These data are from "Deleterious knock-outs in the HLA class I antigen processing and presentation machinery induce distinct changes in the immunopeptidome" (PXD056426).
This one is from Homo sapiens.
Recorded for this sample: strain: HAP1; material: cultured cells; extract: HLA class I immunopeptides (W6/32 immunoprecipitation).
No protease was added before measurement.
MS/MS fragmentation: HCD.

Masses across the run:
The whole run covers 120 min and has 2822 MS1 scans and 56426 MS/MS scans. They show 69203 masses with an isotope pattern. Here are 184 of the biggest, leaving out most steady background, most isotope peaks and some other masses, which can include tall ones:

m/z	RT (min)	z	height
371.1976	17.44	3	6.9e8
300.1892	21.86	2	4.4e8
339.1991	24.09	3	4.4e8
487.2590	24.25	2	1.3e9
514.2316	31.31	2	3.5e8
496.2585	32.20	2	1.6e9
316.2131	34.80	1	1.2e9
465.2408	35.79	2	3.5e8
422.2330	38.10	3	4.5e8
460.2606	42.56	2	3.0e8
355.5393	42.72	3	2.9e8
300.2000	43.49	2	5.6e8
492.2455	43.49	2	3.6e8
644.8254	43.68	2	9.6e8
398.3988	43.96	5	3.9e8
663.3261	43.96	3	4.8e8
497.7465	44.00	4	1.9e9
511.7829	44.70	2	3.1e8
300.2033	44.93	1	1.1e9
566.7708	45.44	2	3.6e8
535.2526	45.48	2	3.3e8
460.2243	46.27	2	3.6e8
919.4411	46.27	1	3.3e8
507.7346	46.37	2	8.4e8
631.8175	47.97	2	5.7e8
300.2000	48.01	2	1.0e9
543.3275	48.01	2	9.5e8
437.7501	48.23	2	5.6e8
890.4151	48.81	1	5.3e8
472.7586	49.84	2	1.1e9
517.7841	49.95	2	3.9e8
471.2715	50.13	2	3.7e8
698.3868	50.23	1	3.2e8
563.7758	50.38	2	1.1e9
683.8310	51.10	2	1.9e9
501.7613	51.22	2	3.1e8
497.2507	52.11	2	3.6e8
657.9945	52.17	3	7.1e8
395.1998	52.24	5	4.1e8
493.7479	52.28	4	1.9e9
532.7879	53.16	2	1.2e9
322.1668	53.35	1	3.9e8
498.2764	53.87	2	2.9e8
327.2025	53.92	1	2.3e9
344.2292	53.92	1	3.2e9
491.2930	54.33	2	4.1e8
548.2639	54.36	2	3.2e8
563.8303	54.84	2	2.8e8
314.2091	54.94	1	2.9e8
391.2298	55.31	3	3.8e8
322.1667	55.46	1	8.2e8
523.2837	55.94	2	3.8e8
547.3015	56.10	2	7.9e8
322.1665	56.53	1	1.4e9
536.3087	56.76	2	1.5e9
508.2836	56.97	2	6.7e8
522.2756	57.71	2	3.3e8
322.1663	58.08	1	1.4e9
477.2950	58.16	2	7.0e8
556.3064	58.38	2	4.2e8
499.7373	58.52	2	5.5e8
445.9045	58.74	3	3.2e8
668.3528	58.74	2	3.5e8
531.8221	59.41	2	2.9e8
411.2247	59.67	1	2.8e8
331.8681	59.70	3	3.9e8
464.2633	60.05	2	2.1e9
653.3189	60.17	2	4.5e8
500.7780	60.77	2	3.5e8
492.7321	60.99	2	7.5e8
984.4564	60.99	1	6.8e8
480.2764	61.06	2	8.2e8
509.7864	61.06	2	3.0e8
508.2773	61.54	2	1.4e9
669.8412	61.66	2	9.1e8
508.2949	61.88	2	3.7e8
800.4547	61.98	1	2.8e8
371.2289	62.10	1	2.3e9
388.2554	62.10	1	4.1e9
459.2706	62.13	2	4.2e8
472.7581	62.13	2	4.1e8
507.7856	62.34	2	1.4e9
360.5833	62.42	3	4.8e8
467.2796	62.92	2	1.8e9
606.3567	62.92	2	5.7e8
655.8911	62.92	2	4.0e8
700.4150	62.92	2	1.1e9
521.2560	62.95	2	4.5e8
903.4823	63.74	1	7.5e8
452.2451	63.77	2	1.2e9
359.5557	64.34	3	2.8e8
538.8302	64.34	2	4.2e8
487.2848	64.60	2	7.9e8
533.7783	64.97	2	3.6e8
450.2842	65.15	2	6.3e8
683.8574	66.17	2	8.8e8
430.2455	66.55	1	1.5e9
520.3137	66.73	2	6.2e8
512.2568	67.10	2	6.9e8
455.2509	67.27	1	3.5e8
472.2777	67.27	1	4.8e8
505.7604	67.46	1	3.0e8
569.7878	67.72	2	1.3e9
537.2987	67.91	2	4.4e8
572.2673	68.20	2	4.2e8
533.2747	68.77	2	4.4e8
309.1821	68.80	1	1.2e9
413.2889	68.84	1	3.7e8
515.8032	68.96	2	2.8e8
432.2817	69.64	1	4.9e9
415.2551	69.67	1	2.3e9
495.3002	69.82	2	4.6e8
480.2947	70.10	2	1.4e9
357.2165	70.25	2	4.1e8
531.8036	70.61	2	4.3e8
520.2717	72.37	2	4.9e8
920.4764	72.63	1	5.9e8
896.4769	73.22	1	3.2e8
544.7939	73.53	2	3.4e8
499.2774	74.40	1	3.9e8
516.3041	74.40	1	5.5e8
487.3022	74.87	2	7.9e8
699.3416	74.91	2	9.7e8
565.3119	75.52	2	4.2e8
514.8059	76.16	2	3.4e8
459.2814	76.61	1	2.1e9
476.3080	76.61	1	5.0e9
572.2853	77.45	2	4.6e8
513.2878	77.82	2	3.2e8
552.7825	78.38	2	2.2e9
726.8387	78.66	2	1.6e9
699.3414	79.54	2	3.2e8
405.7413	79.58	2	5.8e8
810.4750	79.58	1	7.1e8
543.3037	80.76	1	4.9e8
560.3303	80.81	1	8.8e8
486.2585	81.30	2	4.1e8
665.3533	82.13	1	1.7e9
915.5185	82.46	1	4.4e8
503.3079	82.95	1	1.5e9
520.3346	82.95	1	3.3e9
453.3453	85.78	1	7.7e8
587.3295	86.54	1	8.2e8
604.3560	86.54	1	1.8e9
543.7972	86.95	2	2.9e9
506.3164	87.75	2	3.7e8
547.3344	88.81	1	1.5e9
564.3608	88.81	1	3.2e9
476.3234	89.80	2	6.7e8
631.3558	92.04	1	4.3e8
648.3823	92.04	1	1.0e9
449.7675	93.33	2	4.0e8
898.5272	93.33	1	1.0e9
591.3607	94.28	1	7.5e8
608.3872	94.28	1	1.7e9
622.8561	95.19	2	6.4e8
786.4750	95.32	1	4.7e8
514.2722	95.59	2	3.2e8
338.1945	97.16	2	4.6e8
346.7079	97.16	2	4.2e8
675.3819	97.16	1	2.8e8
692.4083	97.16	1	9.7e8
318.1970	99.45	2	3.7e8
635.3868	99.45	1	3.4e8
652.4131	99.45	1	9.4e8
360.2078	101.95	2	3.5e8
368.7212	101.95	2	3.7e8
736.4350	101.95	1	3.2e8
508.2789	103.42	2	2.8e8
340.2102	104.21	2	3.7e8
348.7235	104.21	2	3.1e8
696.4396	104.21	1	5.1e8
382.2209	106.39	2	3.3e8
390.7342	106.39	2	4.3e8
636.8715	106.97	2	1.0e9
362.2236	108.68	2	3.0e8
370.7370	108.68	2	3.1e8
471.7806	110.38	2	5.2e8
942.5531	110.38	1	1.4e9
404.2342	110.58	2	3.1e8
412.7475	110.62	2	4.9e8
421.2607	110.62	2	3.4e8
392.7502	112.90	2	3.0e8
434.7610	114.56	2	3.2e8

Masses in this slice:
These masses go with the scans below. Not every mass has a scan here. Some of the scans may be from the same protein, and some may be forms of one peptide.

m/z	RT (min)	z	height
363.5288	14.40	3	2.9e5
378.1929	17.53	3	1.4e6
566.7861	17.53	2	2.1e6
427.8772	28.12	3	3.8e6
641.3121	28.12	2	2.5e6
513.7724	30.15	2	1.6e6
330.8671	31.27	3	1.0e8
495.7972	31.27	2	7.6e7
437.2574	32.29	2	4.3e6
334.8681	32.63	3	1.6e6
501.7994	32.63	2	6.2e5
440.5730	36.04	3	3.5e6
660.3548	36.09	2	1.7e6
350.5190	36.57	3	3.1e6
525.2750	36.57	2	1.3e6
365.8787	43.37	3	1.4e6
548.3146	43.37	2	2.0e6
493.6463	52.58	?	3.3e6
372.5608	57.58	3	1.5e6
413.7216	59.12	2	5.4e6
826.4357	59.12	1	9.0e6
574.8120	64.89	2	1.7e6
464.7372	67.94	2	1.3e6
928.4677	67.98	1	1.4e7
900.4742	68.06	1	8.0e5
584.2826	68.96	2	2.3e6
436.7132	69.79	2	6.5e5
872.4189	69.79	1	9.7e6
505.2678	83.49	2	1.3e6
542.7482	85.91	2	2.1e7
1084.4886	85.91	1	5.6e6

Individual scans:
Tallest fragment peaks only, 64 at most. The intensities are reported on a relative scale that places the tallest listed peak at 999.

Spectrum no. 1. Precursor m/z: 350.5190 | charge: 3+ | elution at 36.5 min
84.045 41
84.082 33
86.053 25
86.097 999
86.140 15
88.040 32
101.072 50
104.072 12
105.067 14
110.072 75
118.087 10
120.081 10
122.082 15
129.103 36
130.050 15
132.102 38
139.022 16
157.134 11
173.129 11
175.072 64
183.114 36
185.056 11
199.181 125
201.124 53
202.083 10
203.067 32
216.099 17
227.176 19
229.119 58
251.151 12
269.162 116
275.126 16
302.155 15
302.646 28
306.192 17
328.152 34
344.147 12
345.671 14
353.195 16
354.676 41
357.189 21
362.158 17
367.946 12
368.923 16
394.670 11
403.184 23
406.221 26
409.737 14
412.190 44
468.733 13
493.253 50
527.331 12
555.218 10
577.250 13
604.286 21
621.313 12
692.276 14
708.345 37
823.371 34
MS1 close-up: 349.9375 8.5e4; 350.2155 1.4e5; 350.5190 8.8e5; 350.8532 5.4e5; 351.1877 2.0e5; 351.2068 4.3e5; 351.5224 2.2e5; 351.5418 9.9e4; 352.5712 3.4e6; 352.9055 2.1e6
Assignment: LLDSQSHHL, 0.99
Peaks accounted for: 132.102 = y1 | 269.162 = y2 | 406.221 = y3 | 493.253 = y4 | 621.313 = y5 | 708.345 = y6 | 354.676 = y6^2+ | 823.371 = y7 | 412.190 = y7^2+ | 468.733 = y8^2+ | 227.176 = b2 | 251.151 = y2-18 | 604.286 = y5-17 | 302.155 = y5-18^2+ | 302.646 = y5-17^2+ | 345.671 = y6-18^2+ | 403.184 = y7-18^2+ | 199.181 = a2 | 175.072 = internal-DS-28 | 185.056 = internal-DS-18 | 201.124 = internal-LD-28 | 203.067 = internal-DS | 216.099 = internal-SQ | 229.119 = internal-LD | 275.126 = internal-HH | 344.147 = internal-SHH-18 | 362.158 = internal-SHH | 84.045 = Imm-Q-17 | 86.097 = Imm-L/I | 88.040 = Imm-D | 101.072 = Imm-Q | 110.072 = Imm-H

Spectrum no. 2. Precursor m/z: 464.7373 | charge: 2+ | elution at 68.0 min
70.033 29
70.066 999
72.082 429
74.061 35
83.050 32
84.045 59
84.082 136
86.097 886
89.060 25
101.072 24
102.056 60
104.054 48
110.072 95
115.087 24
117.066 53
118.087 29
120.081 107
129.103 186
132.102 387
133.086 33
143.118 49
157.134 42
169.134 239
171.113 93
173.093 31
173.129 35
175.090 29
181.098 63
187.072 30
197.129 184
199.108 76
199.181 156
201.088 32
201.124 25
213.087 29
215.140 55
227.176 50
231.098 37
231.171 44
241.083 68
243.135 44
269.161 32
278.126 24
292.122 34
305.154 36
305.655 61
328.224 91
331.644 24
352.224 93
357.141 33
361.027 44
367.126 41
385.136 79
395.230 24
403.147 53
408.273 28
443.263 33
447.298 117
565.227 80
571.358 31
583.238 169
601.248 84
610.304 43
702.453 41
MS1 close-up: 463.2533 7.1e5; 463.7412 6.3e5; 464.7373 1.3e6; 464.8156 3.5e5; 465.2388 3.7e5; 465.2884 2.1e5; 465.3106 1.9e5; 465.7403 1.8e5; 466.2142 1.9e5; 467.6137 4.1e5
Assignment: EEGSPTPVL, 0.95
Peaks accounted for: 132.102 = y1 | 231.171 = y2 | 328.224 = y3 | 403.147 = b4 | 601.248 = b6 | 241.083 = b2-18 | 385.136 = b4-18 | 583.238 = b6-18 | 102.056 = a1 | 231.098 = a2 | 169.134 = internal-PV-28 | 171.113 = internal-PT-28 | 181.098 = internal-PT-18 | 187.072 = internal-EG | 197.129 = internal-PV | 199.108 = internal-PT | 395.230 = internal-PTPV | 70.066 = Imm-P | 72.082 = Imm-V | 74.061 = Imm-T | 84.045 = Imm-E-18 | 86.097 = Imm-L/I

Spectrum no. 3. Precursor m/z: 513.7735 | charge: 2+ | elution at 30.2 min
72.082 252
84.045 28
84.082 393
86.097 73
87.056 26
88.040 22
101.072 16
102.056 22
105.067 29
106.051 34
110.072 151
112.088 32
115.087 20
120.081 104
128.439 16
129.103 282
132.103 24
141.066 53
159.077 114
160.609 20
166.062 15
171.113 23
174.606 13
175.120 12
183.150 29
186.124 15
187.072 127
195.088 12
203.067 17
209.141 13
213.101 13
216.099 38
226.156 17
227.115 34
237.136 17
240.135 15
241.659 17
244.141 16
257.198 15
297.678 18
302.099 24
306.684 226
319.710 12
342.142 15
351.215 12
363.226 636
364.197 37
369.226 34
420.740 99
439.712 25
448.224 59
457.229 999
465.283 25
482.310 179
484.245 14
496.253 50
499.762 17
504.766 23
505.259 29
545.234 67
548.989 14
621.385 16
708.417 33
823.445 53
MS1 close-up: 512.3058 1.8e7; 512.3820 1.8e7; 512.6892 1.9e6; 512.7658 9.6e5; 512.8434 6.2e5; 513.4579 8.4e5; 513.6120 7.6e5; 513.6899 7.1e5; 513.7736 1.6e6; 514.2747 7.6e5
Assignment: GEDSRPPRL, 0.99
Peaks accounted for: 132.103 = y1 | 482.310 = y4 | 241.659 = y4^2+ | 319.710 = y5^2+ | 363.226 = y6^2+ | 420.740 = y7^2+ | 187.072 = b2 | 302.099 = b3 | 545.234 = b5 | 448.224 = b8^2+ | 465.283 = y4-17 | 621.385 = y5-17 | 708.417 = y6-17 | 823.445 = y7-17 | 439.712 = b8-17^2+ | 159.077 = a2 | 504.766 = prec-18^2+ | 505.259 = prec-17^2+ | 351.215 = internal-RPP | 84.045 = Imm-E-18 | 86.097 = Imm-L/I | 88.040 = Imm-D | 102.056 = Imm-E | 112.088 = Imm-R-17

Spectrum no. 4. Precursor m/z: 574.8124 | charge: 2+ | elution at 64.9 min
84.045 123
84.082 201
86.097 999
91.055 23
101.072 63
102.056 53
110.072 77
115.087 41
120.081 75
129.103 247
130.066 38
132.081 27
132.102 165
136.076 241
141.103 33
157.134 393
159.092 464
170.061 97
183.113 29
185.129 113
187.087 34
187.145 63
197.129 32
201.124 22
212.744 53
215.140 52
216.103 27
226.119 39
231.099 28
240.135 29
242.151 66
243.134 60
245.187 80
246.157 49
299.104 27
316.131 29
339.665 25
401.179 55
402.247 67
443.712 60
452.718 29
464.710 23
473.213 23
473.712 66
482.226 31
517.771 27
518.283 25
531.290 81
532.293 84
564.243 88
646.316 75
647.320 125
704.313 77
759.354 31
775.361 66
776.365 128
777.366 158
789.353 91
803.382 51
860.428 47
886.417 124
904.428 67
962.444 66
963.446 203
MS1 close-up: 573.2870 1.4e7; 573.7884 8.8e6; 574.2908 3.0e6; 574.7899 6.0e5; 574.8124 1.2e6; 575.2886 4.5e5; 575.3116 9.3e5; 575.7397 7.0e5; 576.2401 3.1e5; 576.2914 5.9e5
Assignment: KEEETSVTIL, 0.90
Peaks accounted for: 132.102 = y1 | 245.187 = y2 | 704.313 = b6 | 803.382 = b7 | 904.428 = b8 | 452.718 = b8^2+ | 240.135 = b2-18 | 886.417 = b8-18 | 443.712 = b8-18^2+ | 84.045 = Imm-E-18 | 84.082 = Imm-K-17 | 86.097 = Imm-L/I | 102.056 = Imm-E

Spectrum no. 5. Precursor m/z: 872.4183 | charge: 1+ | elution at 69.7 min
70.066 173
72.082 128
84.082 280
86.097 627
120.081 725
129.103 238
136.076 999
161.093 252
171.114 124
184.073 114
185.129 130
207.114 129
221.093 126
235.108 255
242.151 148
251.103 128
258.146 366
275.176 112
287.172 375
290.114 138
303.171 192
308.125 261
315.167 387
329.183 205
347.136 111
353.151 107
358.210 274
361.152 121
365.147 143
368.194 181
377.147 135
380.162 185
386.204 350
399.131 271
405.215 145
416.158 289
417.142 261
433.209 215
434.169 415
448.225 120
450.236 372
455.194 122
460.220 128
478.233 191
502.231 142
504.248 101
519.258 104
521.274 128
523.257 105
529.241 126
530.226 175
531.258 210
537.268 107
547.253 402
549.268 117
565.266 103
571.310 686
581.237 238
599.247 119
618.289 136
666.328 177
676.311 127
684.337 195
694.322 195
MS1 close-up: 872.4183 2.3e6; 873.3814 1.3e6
Assignment: YGSGLAASF, 0.90
Peaks accounted for: 221.093 = b2 | 308.125 = b3 | 365.147 = b4 | 478.233 = b5 | 549.268 = b6 | 235.108 = y2-18 | 347.136 = b4-18 | 460.220 = b5-18 | 531.258 = b6-18 | 450.236 = a5 | 521.274 = a6 | 242.151 = internal-GLA | 258.146 = internal-SGL | 315.167 = internal-GSGL | 329.183 = internal-SGLA | 86.097 = Imm-L/I | 120.081 = Imm-F | 136.076 = Imm-Y

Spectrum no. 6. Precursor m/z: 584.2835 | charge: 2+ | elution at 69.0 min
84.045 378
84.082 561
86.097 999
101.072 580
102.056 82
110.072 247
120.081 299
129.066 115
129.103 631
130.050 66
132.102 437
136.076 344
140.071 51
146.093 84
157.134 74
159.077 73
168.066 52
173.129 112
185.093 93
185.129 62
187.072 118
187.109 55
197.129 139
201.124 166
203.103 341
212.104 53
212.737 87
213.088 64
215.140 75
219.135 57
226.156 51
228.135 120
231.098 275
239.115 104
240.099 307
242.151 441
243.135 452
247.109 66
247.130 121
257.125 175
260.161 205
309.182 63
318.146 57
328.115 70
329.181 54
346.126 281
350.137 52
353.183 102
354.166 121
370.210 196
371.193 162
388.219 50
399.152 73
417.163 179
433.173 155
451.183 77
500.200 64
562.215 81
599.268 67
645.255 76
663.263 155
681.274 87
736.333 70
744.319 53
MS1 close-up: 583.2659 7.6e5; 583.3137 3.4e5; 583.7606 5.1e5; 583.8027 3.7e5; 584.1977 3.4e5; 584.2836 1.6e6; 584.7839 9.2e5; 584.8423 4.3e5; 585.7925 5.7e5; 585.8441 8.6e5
Assignment: TEDAYTVQQL, 0.99
Peaks accounted for: 132.102 = y1 | 260.161 = y2 | 388.219 = y3 | 231.098 = b2 | 346.126 = b3 | 417.163 = b4 | 681.274 = b6 | 242.151 = y2-18 | 243.135 = y2-17 | 370.210 = y3-18 | 371.193 = y3-17 | 213.088 = b2-18 | 328.115 = b3-18 | 399.152 = b4-18 | 562.215 = b5-18 | 663.263 = b6-18 | 203.103 = a2 | 329.181 = internal-TVQ | 350.137 = internal-DAY | 451.183 = internal-DAYT | 84.045 = Imm-E-18 | 86.097 = Imm-L/I | 101.072 = Imm-Q | 102.056 = Imm-E | 136.076 = Imm-Y

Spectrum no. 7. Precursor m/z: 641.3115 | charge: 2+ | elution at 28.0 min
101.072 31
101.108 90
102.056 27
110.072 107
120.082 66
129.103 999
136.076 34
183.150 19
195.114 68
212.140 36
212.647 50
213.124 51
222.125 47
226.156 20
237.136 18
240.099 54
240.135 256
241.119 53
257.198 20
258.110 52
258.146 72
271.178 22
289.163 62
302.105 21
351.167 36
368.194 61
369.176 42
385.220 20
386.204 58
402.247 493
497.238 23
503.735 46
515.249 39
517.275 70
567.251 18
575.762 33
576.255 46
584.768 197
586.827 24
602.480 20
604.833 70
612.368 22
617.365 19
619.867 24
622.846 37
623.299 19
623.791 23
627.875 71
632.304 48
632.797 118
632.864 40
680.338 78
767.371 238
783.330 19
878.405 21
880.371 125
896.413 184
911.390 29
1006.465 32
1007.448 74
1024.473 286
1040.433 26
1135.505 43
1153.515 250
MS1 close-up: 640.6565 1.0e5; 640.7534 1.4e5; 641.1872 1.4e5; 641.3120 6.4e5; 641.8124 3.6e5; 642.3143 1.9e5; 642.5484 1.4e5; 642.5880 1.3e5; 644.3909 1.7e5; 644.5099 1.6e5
Assignment: KEQESYDNRL, 0.99
Peaks accounted for: 402.247 = y3 | 517.275 = y4 | 680.338 = y5 | 767.371 = y6 | 896.413 = y7 | 1024.473 = y8 | 1153.515 = y9 | 258.146 = b2 | 386.204 = b3 | 515.249 = b4 | 880.371 = b7 | 575.762 = b9^2+ | 271.178 = y2-17 | 385.220 = y3-17 | 878.405 = y7-18 | 1006.465 = y8-18 | 1007.448 = y8-17 | 503.735 = y8-18^2+ | 1135.505 = y9-18 | 240.135 = b2-18 | 241.119 = b2-17 | 368.194 = b3-18 | 369.176 = b3-17 | 497.238 = b4-18 | 567.251 = b9-17^2+ | 101.108 = a1 | 632.304 = prec-18^2+ | 632.797 = prec-17^2+ | 240.099 = internal-EQ-18 | 258.110 = internal-EQ | 101.072 = Imm-Q | 102.056 = Imm-E | 136.076 = Imm-Y

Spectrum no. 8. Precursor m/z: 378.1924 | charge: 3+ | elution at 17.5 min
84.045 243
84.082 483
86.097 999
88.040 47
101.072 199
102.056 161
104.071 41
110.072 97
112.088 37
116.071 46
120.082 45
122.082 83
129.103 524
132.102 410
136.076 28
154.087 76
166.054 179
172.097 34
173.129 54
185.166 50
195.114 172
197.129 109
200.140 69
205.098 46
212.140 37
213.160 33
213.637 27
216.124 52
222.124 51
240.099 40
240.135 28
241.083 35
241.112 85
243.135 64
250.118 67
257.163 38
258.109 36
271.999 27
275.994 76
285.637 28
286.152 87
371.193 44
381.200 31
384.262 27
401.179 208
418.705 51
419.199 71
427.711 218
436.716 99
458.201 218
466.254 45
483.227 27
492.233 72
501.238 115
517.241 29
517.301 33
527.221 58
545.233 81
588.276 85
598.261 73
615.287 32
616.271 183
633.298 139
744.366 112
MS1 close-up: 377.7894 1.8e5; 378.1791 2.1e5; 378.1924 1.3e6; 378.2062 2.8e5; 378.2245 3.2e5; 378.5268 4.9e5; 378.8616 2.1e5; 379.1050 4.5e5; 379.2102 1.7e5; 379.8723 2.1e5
Assignment: REDGSAKQEL, 0.99
Peaks accounted for: 132.102 = y1 | 517.301 = y4 | 286.152 = b2 | 401.179 = b3 | 458.201 = b4 | 545.233 = b5 | 616.271 = b6 | 744.366 = b7 | 436.716 = b8^2+ | 501.238 = b9^2+ | 243.135 = y2-18 | 371.193 = y3-18 | 527.221 = b5-18 | 598.261 = b6-18 | 427.711 = b8-18^2+ | 492.233 = b9-18^2+ | 517.241 = a5 | 588.276 = a6 | 200.140 = internal-AK | 240.099 = internal-QE-18 | 257.163 = internal-KQ | 258.109 = internal-QE | 84.045 = Imm-E-18 | 84.082 = Imm-K-17 | 86.097 = Imm-L/I | 88.040 = Imm-D | 101.072 = Imm-Q | 102.056 = Imm-E | 112.088 = Imm-R-17

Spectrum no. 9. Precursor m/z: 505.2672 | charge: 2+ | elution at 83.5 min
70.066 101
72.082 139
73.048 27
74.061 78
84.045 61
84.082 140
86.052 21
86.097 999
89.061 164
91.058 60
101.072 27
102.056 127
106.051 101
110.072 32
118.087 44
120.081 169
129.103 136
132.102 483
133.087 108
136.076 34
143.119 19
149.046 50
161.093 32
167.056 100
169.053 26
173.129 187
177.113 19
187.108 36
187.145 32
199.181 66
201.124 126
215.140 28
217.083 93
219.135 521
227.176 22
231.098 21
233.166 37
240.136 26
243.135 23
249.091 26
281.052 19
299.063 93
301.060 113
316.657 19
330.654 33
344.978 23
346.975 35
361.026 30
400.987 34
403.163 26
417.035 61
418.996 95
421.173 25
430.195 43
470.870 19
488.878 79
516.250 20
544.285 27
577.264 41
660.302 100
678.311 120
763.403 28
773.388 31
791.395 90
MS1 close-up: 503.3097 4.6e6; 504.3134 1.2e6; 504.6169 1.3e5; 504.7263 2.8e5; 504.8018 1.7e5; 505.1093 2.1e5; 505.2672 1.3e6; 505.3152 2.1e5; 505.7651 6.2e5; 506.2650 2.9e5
Assignment: KEGDFTLSL, 0.99
Peaks accounted for: 132.102 = y1 | 219.135 = y2 | 430.195 = b4 | 577.264 = b5 | 678.311 = b6 | 791.395 = b7 | 201.124 = y2-18 | 240.136 = b2-18 | 660.302 = b6-18 | 330.654 = b6-18^2+ | 773.388 = b7-18 | 763.403 = a7 | 187.145 = internal-TL-28 | 215.140 = internal-TL | 421.173 = internal-GDFT | 74.061 = Imm-T | 84.045 = Imm-E-18 | 84.082 = Imm-K-17 | 86.097 = Imm-L/I | 102.056 = Imm-E | 120.081 = Imm-F

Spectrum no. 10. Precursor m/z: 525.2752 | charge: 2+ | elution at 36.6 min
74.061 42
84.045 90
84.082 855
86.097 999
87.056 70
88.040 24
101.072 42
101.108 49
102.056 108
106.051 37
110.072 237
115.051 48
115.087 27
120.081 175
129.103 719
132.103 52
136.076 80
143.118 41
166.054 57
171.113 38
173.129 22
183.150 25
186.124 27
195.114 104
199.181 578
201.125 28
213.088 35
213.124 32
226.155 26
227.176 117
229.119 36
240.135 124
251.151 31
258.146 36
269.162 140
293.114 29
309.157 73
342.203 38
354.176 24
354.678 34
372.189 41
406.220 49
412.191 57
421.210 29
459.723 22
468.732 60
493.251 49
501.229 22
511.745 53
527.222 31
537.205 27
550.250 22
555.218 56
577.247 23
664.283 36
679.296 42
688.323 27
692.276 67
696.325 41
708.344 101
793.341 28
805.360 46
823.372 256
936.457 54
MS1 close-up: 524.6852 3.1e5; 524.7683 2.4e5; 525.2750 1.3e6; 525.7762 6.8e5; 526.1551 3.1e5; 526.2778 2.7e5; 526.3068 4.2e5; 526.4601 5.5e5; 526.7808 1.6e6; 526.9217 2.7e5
Same neutral mass as scan 1, at another charge and at about the same time. Shared peaks include scan 1's y2, y3, y4, y6, y6^2+, y7, y7^2+ and y8^2+.
Assignment: LLDSQSHHL, 0.99
Peaks accounted for: 132.103 = y1 | 269.162 = y2 | 406.220 = y3 | 493.251 = y4 | 708.344 = y6 | 354.678 = y6^2+ | 823.372 = y7 | 412.191 = y7^2+ | 936.457 = y8 | 468.732 = y8^2+ | 227.176 = b2 | 342.203 = b3 | 459.723 = b8^2+ | 251.151 = y2-18 | 805.360 = y7-18 | 199.181 = a2 | 201.125 = internal-LD-28 | 229.119 = internal-LD | 84.045 = Imm-Q-17 | 86.097 = Imm-L/I | 88.040 = Imm-D | 101.072 = Imm-Q | 110.072 = Imm-H

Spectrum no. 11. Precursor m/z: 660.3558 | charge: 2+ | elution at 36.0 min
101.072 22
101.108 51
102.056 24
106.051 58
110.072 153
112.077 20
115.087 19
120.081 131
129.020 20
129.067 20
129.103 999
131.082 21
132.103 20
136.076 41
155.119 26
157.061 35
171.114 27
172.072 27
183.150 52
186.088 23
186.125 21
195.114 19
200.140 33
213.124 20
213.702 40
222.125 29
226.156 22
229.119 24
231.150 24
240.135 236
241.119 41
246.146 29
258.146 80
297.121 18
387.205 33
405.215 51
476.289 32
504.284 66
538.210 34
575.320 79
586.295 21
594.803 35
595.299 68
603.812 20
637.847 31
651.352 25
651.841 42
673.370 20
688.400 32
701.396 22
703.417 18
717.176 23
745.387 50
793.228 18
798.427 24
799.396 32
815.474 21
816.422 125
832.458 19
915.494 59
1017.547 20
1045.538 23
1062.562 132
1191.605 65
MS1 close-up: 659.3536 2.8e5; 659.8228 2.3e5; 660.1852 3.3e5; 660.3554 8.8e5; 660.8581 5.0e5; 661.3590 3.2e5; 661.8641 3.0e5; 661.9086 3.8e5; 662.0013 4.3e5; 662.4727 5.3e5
Assignment: KEFVAKEGQGNL, 0.99
Peaks accounted for: 132.103 = y1 | 246.146 = y2 | 745.387 = y7 | 816.422 = y8 | 915.494 = y9 | 1062.562 = y10 | 1191.605 = y11 | 258.146 = b2 | 405.215 = b3 | 504.284 = b4 | 575.320 = b5 | 703.417 = b6 | 832.458 = b7 | 1017.547 = b9 | 594.803 = b11^2+ | 229.119 = y2-17 | 799.396 = y8-17 | 1045.538 = y10-17 | 240.135 = b2-18 | 241.119 = b2-17 | 387.205 = b3-18 | 586.295 = b11-17^2+ | 101.108 = a1 | 476.289 = a4 | 651.352 = prec-18^2+ | 651.841 = prec-17^2+ | 171.114 = internal-VA | 172.072 = internal-GN | 186.088 = internal-GQ | 200.140 = internal-AK | 101.072 = Imm-Q | 102.056 = Imm-E | 120.081 = Imm-F

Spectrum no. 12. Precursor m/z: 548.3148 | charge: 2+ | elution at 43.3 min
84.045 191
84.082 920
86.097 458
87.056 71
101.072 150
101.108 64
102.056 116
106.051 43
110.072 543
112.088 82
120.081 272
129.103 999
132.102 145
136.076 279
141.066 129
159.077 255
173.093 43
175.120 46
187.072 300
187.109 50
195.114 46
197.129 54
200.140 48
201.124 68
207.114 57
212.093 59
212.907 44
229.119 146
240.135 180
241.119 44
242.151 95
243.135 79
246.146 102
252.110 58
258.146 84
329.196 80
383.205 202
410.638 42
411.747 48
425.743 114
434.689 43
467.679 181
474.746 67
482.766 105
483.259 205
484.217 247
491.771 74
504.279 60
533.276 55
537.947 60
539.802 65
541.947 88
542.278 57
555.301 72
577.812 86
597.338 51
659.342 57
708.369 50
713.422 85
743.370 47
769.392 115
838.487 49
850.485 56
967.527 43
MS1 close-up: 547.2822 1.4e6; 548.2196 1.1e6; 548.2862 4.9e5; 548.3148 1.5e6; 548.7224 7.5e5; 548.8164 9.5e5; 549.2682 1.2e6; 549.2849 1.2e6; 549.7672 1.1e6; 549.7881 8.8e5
Assignment: KELQTLHNL, 0.99
Peaks accounted for: 132.102 = y1 | 246.146 = y2 | 383.205 = y3 | 597.338 = y5 | 838.487 = y7 | 967.527 = y8 | 258.146 = b2 | 713.422 = b6 | 850.485 = b7 | 425.743 = b7^2+ | 482.766 = b8^2+ | 229.119 = y2-17 | 708.369 = y6-17 | 240.135 = b2-18 | 241.119 = b2-17 | 101.108 = a1 | 539.802 = prec-17^2+ | 84.045 = Imm-E-18 | 84.082 = Imm-K-17 | 86.097 = Imm-L/I | 87.056 = Imm-N | 101.072 = Imm-Q | 102.056 = Imm-E | 110.072 = Imm-H

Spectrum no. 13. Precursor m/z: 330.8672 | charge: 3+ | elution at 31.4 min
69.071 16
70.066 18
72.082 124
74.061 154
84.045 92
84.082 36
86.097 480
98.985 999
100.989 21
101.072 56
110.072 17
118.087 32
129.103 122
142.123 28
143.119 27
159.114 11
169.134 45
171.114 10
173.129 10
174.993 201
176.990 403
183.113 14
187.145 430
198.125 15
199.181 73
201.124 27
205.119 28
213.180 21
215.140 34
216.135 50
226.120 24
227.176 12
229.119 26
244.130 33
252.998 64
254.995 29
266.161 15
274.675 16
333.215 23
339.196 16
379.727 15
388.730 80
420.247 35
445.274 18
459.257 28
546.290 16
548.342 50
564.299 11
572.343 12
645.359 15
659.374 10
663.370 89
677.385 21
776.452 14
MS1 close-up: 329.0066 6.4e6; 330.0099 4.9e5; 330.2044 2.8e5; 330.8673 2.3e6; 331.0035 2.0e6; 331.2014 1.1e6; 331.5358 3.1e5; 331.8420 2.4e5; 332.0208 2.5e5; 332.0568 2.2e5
Assignment: TIIDKSKSV, 0.99
Peaks accounted for: 118.087 = y1 | 205.119 = y2 | 333.215 = y3 | 420.247 = y4 | 548.342 = y5 | 274.675 = y5^2+ | 663.370 = y6 | 776.452 = y7 | 388.730 = y7^2+ | 445.274 = y8^2+ | 215.140 = b2 | 266.161 = y5-17^2+ | 645.359 = y6-18 | 379.727 = y7-18^2+ | 74.061 = a1 | 187.145 = a2 | 459.257 = internal-DKSK | 72.082 = Imm-V | 84.082 = Imm-K-17 | 86.097 = Imm-L/I

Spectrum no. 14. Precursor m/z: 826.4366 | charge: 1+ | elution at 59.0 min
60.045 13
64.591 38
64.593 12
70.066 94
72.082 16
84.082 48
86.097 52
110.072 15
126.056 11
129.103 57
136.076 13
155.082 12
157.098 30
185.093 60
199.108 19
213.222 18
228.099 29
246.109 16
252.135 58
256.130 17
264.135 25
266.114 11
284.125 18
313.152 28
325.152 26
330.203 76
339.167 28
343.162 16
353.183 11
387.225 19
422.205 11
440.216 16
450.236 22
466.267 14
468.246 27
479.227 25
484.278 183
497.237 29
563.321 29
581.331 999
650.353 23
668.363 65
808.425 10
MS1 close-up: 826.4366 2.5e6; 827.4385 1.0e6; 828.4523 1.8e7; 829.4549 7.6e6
Assignment: SASPPGPTL, 0.98
Peaks accounted for: 330.203 = y3 | 387.225 = y4 | 484.278 = y5 | 581.331 = y6 | 668.363 = y7 | 246.109 = b3 | 343.162 = b4 | 440.216 = b5 | 497.237 = b6 | 466.267 = y5-18 | 563.321 = y6-18 | 650.353 = y7-18 | 325.152 = b4-18 | 422.205 = b5-18 | 479.227 = b6-18 | 60.045 = a1 | 808.425 = prec-18 | 155.082 = internal-PG | 157.098 = internal-SP-28 | 185.093 = internal-SP | 199.108 = internal-PT | 252.135 = internal-PPG | 256.130 = internal-ASP | 339.167 = internal-SPPG | 353.183 = internal-ASPP | 450.236 = internal-PPGPT | 70.066 = Imm-P | 86.097 = Imm-L/I

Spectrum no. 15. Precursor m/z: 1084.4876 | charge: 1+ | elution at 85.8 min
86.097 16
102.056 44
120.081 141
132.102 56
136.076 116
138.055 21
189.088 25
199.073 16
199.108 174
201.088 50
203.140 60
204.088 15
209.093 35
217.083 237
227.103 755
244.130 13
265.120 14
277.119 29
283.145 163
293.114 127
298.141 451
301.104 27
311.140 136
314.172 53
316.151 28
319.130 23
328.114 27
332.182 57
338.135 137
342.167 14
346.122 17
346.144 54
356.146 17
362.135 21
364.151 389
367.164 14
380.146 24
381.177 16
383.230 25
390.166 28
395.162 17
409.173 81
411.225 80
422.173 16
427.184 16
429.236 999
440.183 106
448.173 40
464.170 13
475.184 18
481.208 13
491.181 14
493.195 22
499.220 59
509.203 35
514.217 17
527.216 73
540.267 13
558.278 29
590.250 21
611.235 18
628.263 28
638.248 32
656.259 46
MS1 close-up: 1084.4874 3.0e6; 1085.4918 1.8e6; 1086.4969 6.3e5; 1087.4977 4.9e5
Assignment: SEFYEPEAL, 0.99
Peaks accounted for: 132.102 = y1 | 203.140 = y2 | 332.182 = y3 | 429.236 = y4 | 558.278 = y5 | 217.083 = b2 | 364.151 = b3 | 527.216 = b4 | 656.259 = b5 | 314.172 = y3-18 | 411.225 = y4-18 | 540.267 = y5-18 | 509.203 = b4-18 | 638.248 = b5-18 | 189.088 = a2 | 499.220 = a4 | 628.263 = a5 | 199.108 = internal-EP-28 | 201.088 = internal-EA | 209.093 = internal-EP-18 | 227.103 = internal-EP | 265.120 = internal-YE-28 | 277.119 = internal-EF | 283.145 = internal-FY-28 | 293.114 = internal-YE | 298.141 = internal-PEA | 311.140 = internal-FY | 338.135 = internal-EPE-18 | 356.146 = internal-EPE | 390.166 = internal-YEP | 422.173 = internal-EFY-18 | 427.184 = internal-EPEA | 440.183 = internal-EFY | 86.097 = Imm-L/I | 102.056 = Imm-E | 120.081 = Imm-F | 136.076 = Imm-Y

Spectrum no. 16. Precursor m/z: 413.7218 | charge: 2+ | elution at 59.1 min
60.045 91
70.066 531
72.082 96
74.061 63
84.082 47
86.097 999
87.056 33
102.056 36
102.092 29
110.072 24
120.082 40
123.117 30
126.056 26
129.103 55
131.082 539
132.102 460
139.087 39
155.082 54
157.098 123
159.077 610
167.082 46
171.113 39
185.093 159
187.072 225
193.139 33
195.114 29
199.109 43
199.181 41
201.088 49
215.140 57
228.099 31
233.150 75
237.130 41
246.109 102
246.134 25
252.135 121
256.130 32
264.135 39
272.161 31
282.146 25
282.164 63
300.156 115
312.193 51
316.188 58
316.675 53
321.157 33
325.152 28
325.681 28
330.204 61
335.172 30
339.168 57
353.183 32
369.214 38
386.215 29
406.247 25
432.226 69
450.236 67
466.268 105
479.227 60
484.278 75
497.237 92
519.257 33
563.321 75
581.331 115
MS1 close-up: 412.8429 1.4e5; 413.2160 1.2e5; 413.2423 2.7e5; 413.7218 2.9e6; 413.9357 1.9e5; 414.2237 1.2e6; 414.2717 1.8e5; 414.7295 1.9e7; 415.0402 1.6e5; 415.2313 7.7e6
Same neutral mass as scan 14, at another charge and at about the same time. Recurring here: scan 14's b3, b6, y3, y5 and y6.
Assignment: SASPPGPTL, 0.99
Peaks accounted for: 132.102 = y1 | 233.150 = y2 | 330.204 = y3 | 484.278 = y5 | 581.331 = y6 | 159.077 = b2 | 246.109 = b3 | 497.237 = b6 | 215.140 = y2-18 | 312.193 = y3-18 | 369.214 = y4-18 | 466.268 = y5-18 | 563.321 = y6-18 | 228.099 = b3-18 | 325.152 = b4-18 | 479.227 = b6-18 | 60.045 = a1 | 131.082 = a2 | 155.082 = internal-PG | 157.098 = internal-SP-28 | 167.082 = internal-SP-18 | 171.113 = internal-PT-28 | 185.093 = internal-SP | 195.114 = internal-PP | 199.109 = internal-PT | 252.135 = internal-PPG | 256.130 = internal-ASP | 264.135 = internal-SPP-18 | 282.146 = internal-SPP | 339.168 = internal-SPPG | 353.183 = internal-ASPP | 450.236 = internal-PPGPT | 70.066 = Imm-P | 74.061 = Imm-T | 86.097 = Imm-L/I

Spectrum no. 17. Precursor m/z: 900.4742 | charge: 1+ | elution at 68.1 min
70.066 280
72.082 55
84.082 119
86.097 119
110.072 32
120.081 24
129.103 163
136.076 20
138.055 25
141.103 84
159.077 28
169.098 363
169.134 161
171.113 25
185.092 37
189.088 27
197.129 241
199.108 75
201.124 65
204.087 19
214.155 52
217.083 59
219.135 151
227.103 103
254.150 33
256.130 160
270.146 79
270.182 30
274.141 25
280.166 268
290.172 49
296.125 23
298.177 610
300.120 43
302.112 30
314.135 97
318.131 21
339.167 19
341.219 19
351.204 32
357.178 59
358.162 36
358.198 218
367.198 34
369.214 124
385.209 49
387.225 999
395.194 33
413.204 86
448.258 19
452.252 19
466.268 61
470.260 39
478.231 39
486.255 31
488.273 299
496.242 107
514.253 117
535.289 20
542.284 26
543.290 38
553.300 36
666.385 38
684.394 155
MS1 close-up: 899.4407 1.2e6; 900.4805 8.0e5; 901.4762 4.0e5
Assignment: SEPVTPASL, 0.99
Peaks accounted for: 219.135 = y2 | 290.172 = y3 | 387.225 = y4 | 488.273 = y5 | 684.394 = y7 | 217.083 = b2 | 314.135 = b3 | 413.204 = b4 | 514.253 = b5 | 201.124 = y2-18 | 369.214 = y4-18 | 470.260 = y5-18 | 666.385 = y7-18 | 395.194 = b4-18 | 496.242 = b5-18 | 189.088 = a2 | 385.209 = a4 | 486.255 = a5 | 141.103 = internal-PA-28 | 159.077 = internal-AS | 169.098 = internal-PA | 169.134 = internal-PV-28 | 171.113 = internal-TP-28 | 197.129 = internal-PV | 199.108 = internal-TP | 227.103 = internal-EP | 256.130 = internal-PAS | 270.146 = internal-TPA | 280.166 = internal-PVT-18 | 298.177 = internal-PVT | 357.178 = internal-TPAS | 466.268 = internal-PVTPA | 553.300 = internal-PVTPAS | 70.066 = Imm-P | 72.082 = Imm-V | 86.097 = Imm-L/I

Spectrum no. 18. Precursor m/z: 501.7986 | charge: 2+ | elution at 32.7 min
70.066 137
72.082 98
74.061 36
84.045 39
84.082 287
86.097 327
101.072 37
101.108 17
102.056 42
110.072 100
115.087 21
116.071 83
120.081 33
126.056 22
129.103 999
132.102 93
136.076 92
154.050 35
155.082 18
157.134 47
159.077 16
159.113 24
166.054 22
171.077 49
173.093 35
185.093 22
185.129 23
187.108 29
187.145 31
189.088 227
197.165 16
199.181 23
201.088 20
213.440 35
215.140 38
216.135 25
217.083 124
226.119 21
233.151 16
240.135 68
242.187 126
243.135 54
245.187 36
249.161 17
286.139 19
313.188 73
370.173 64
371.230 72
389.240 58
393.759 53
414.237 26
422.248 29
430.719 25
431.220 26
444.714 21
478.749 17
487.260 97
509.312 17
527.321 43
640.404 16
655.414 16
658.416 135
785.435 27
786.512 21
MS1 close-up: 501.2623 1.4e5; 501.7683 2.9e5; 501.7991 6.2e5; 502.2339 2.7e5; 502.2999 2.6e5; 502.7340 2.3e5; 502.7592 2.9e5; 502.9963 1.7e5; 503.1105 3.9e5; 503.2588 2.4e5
Assignment: SEKPSKTLL, 0.98
Peaks accounted for: 132.102 = y1 | 245.187 = y2 | 658.416 = y6 | 786.512 = y7 | 393.759 = y7^2+ | 217.083 = b2 | 640.404 = y6-18 | 189.088 = a2 | 313.188 = internal-KPS | 414.237 = internal-PSKT | 527.321 = internal-PSKTL | 70.066 = Imm-P | 74.061 = Imm-T | 84.045 = Imm-E-18 | 84.082 = Imm-K-17 | 86.097 = Imm-L/I | 101.108 = Imm-K | 102.056 = Imm-E

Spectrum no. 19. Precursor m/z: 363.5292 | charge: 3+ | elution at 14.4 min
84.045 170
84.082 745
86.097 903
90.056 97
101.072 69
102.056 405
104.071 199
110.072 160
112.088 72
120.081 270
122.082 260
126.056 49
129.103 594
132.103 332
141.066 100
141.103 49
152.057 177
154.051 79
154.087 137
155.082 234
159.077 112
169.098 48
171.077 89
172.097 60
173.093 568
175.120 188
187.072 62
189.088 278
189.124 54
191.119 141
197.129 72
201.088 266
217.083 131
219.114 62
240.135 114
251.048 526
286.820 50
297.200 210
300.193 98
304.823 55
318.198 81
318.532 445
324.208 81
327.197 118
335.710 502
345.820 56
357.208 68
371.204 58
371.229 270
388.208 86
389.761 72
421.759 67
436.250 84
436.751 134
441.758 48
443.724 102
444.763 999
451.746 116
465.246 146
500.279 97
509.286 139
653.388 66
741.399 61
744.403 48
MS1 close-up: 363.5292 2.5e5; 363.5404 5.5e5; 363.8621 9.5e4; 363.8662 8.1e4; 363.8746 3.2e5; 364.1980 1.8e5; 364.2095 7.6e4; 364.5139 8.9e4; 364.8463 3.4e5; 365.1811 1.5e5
Assignment: SEKEQRQAL, 0.90
Peaks accounted for: 132.103 = y1 | 744.403 = y6 | 436.751 = y7^2+ | 217.083 = b2 | 173.093 = b3^2+ | 443.724 = b7^2+ | 189.088 = a2 | 84.045 = Imm-E-18 | 84.082 = Imm-K-17 | 86.097 = Imm-L/I | 101.072 = Imm-Q | 102.056 = Imm-E | 112.088 = Imm-R-17

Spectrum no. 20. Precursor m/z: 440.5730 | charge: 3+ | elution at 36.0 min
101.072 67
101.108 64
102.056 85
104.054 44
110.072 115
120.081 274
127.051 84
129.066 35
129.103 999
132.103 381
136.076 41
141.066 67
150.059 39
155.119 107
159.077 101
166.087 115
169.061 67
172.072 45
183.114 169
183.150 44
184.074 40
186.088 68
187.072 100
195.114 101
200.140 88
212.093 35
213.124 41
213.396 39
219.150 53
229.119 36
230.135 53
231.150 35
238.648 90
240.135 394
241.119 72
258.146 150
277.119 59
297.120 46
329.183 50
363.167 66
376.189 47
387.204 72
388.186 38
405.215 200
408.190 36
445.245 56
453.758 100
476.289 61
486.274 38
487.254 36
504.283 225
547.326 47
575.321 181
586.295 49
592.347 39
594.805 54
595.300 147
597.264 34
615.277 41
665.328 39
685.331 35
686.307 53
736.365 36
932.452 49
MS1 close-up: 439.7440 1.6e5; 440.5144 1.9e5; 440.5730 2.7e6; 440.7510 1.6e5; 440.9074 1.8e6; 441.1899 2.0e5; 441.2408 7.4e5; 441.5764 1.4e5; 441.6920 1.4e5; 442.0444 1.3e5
Same neutral mass as scan 11, in a different charge state and at about the same time. Recurring here: scan 11's b2, b3, b4, b5, b11^2+ and y1.
Assignment: KEFVAKEGQGNL, 0.99
Peaks accounted for: 132.103 = y1 | 258.146 = b2 | 405.215 = b3 | 504.283 = b4 | 575.321 = b5 | 445.245 = b8^2+ | 594.805 = b11^2+ | 229.119 = y2-17 | 240.135 = b2-18 | 241.119 = b2-17 | 387.204 = b3-18 | 388.186 = b3-17 | 486.274 = b4-18 | 487.254 = b4-17 | 586.295 = b11-17^2+ | 101.108 = a1 | 476.289 = a4 | 547.326 = a5 | 329.183 = internal-AKE | 376.189 = internal-EFV | 101.072 = Imm-Q | 102.056 = Imm-E | 120.081 = Imm-F

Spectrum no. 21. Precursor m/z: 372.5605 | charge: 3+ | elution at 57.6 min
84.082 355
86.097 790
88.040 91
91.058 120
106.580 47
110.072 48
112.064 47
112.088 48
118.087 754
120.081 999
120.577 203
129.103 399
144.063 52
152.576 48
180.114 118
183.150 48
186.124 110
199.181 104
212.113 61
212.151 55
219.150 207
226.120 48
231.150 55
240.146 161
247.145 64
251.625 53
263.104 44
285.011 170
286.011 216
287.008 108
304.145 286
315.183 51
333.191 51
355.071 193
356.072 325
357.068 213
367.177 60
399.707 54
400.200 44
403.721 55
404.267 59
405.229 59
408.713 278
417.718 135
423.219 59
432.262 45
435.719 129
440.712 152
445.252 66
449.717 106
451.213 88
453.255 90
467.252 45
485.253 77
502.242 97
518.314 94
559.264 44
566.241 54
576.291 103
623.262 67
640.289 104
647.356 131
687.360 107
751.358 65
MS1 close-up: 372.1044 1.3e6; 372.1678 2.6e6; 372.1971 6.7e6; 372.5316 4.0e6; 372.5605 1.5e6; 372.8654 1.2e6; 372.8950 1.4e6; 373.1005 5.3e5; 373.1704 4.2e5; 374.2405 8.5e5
Assignment: LLNKEIMRV, 0.99
Peaks accounted for: 118.087 = y1 | 405.229 = y3 | 518.314 = y4 | 647.356 = y5 | 445.252 = y7^2+ | 199.181 = a2 | 84.082 = Imm-K-17 | 86.097 = Imm-L/I | 112.088 = Imm-R-17
Likely also present: RM[Oxidation]FDGKFVV/3 at m/z 372.20, with 304.145 = b2 | 451.213 = b3 | 566.241 = b4 | 623.262 = b5 | 751.358 = b6

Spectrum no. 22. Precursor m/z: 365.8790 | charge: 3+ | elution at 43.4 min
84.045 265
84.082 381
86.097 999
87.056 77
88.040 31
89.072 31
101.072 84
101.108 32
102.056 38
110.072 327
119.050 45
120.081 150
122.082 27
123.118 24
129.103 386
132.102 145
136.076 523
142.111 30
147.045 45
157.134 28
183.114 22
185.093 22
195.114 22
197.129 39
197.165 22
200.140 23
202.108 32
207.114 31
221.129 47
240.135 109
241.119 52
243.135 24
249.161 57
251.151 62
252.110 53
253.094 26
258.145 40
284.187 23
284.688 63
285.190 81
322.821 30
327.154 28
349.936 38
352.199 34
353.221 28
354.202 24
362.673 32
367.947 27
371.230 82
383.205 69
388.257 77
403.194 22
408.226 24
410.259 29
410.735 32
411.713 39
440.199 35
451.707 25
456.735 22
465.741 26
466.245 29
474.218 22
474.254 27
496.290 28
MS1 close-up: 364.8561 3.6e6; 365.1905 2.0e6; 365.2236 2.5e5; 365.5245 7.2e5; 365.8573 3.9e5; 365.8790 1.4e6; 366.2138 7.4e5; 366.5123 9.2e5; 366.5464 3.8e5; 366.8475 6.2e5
Same neutral mass as scan 12, at another charge and at about the same time. Shared peaks include that scan's b2, y1 and y3.
Assignment: KELQTLHNL, 0.99
Peaks accounted for: 132.102 = y1 | 383.205 = y3 | 496.290 = y4 | 258.145 = b2 | 371.230 = b3 | 410.735 = y7-18^2+ | 240.135 = b2-18 | 241.119 = b2-17 | 353.221 = b3-18 | 354.202 = b3-17 | 474.254 = b8-17^2+ | 101.108 = a1 | 352.199 = internal-TLH | 466.245 = internal-TLHN | 84.045 = Imm-E-18 | 84.082 = Imm-K-17 | 86.097 = Imm-L/I | 87.056 = Imm-N | 101.072 = Imm-Q | 102.056 = Imm-E | 110.072 = Imm-H

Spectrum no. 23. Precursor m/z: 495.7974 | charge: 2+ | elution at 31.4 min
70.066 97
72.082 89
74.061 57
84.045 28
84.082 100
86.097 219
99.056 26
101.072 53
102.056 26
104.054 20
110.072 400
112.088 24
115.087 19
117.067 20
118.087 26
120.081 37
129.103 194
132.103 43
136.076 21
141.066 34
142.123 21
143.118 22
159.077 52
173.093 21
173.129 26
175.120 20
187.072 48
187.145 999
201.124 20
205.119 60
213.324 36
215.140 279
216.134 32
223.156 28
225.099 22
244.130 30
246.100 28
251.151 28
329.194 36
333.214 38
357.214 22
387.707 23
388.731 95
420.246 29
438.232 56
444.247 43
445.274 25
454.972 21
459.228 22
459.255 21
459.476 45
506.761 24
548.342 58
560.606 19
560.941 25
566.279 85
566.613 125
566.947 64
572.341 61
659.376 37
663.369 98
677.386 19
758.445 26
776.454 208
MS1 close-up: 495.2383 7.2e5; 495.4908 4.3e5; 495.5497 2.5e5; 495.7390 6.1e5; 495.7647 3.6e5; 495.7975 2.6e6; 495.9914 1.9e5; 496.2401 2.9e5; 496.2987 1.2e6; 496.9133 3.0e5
Same neutral mass as scan 13, in a different charge state and at about the same time. Recurring here: scan 13's y2, y3, y4, y5, y6, y7, y7^2+ and y8^2+.
Assignment: TIIDKSKSV, 0.99
Peaks accounted for: 118.087 = y1 | 205.119 = y2 | 333.214 = y3 | 420.246 = y4 | 548.342 = y5 | 663.369 = y6 | 776.454 = y7 | 388.731 = y7^2+ | 445.274 = y8^2+ | 215.140 = b2 | 758.445 = y7-18 | 74.061 = a1 | 187.145 = a2 | 216.134 = internal-KS | 244.130 = internal-DK | 357.214 = internal-IDK | 444.247 = internal-IDKS | 459.255 = internal-DKSK | 72.082 = Imm-V | 84.082 = Imm-K-17 | 86.097 = Imm-L/I

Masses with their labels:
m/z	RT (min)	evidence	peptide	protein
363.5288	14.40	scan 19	SEKEQRQAL	RUFY1
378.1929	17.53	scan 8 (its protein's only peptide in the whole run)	REDGSAKQEL	PRDM2 (rests on one peptide)
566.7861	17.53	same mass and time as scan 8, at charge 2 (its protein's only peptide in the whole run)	REDGSAKQEL	PRDM2 (rests on one peptide)
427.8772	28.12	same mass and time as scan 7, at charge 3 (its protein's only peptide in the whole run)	KEQESYDNRL	CIR1 (rests on one peptide)
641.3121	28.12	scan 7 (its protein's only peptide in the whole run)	KEQESYDNRL	CIR1 (rests on one peptide)
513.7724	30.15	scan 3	GEDSRPPRL	KMT2D
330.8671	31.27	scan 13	TIIDKSKSV	HMGCS1
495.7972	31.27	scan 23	TIIDKSKSV	HMGCS1
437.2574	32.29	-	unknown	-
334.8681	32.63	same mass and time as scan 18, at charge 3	SEKPSKTLL	ZFR
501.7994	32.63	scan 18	SEKPSKTLL	ZFR
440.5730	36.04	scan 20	KEFVAKEGQGNL	NAE1
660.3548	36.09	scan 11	KEFVAKEGQGNL	NAE1
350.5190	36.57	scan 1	LLDSQSHHL	C15orf39
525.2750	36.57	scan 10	LLDSQSHHL	C15orf39
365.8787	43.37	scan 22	KELQTLHNL	KIF5B
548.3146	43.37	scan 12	KELQTLHNL	KIF5B
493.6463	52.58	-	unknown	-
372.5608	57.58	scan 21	LLNKEIMRV	KNTC1
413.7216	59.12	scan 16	SASPPGPTL	C15orf39
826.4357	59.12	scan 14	SASPPGPTL	C15orf39
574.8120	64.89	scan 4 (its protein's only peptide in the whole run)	KEEETSVTIL	SPA17 (rests on one peptide)
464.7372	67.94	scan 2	EEGSPTPVL	MEN1
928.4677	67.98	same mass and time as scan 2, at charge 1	EEGSPTPVL	MEN1
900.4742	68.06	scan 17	SEPVTPASL	ZFR
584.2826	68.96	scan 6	TEDAYTVQQL	CUL1
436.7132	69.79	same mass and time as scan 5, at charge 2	YGSGLAASF	-
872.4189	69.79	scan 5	YGSGLAASF	-
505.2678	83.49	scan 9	KEGDFTLSL	TRIM2
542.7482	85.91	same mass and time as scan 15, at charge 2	SEFYEPEAL	RUFY1
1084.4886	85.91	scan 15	SEFYEPEAL	RUFY1

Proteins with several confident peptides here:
- Scans 1, 10, 14 and 16: 2 peptides of Uncharacterized protein C15orf39 (C15orf39, Q6ZRI6). These scans cover residues 994-1002 and 1039-1047 of its 1047 residues.
- Scans 15 and 19: 2 peptides of RUN and FYVE domain-containing protein 1 (RUFY1, Q96T51). These scans cover residues 235-243 and 553-561 of its 708 residues.
- Scans 17 and 18: 2 peptides of Zinc finger RNA-binding protein (ZFR, Q96KR1). These scans cover residues 546-554 and 813-821 of its 1074 residues.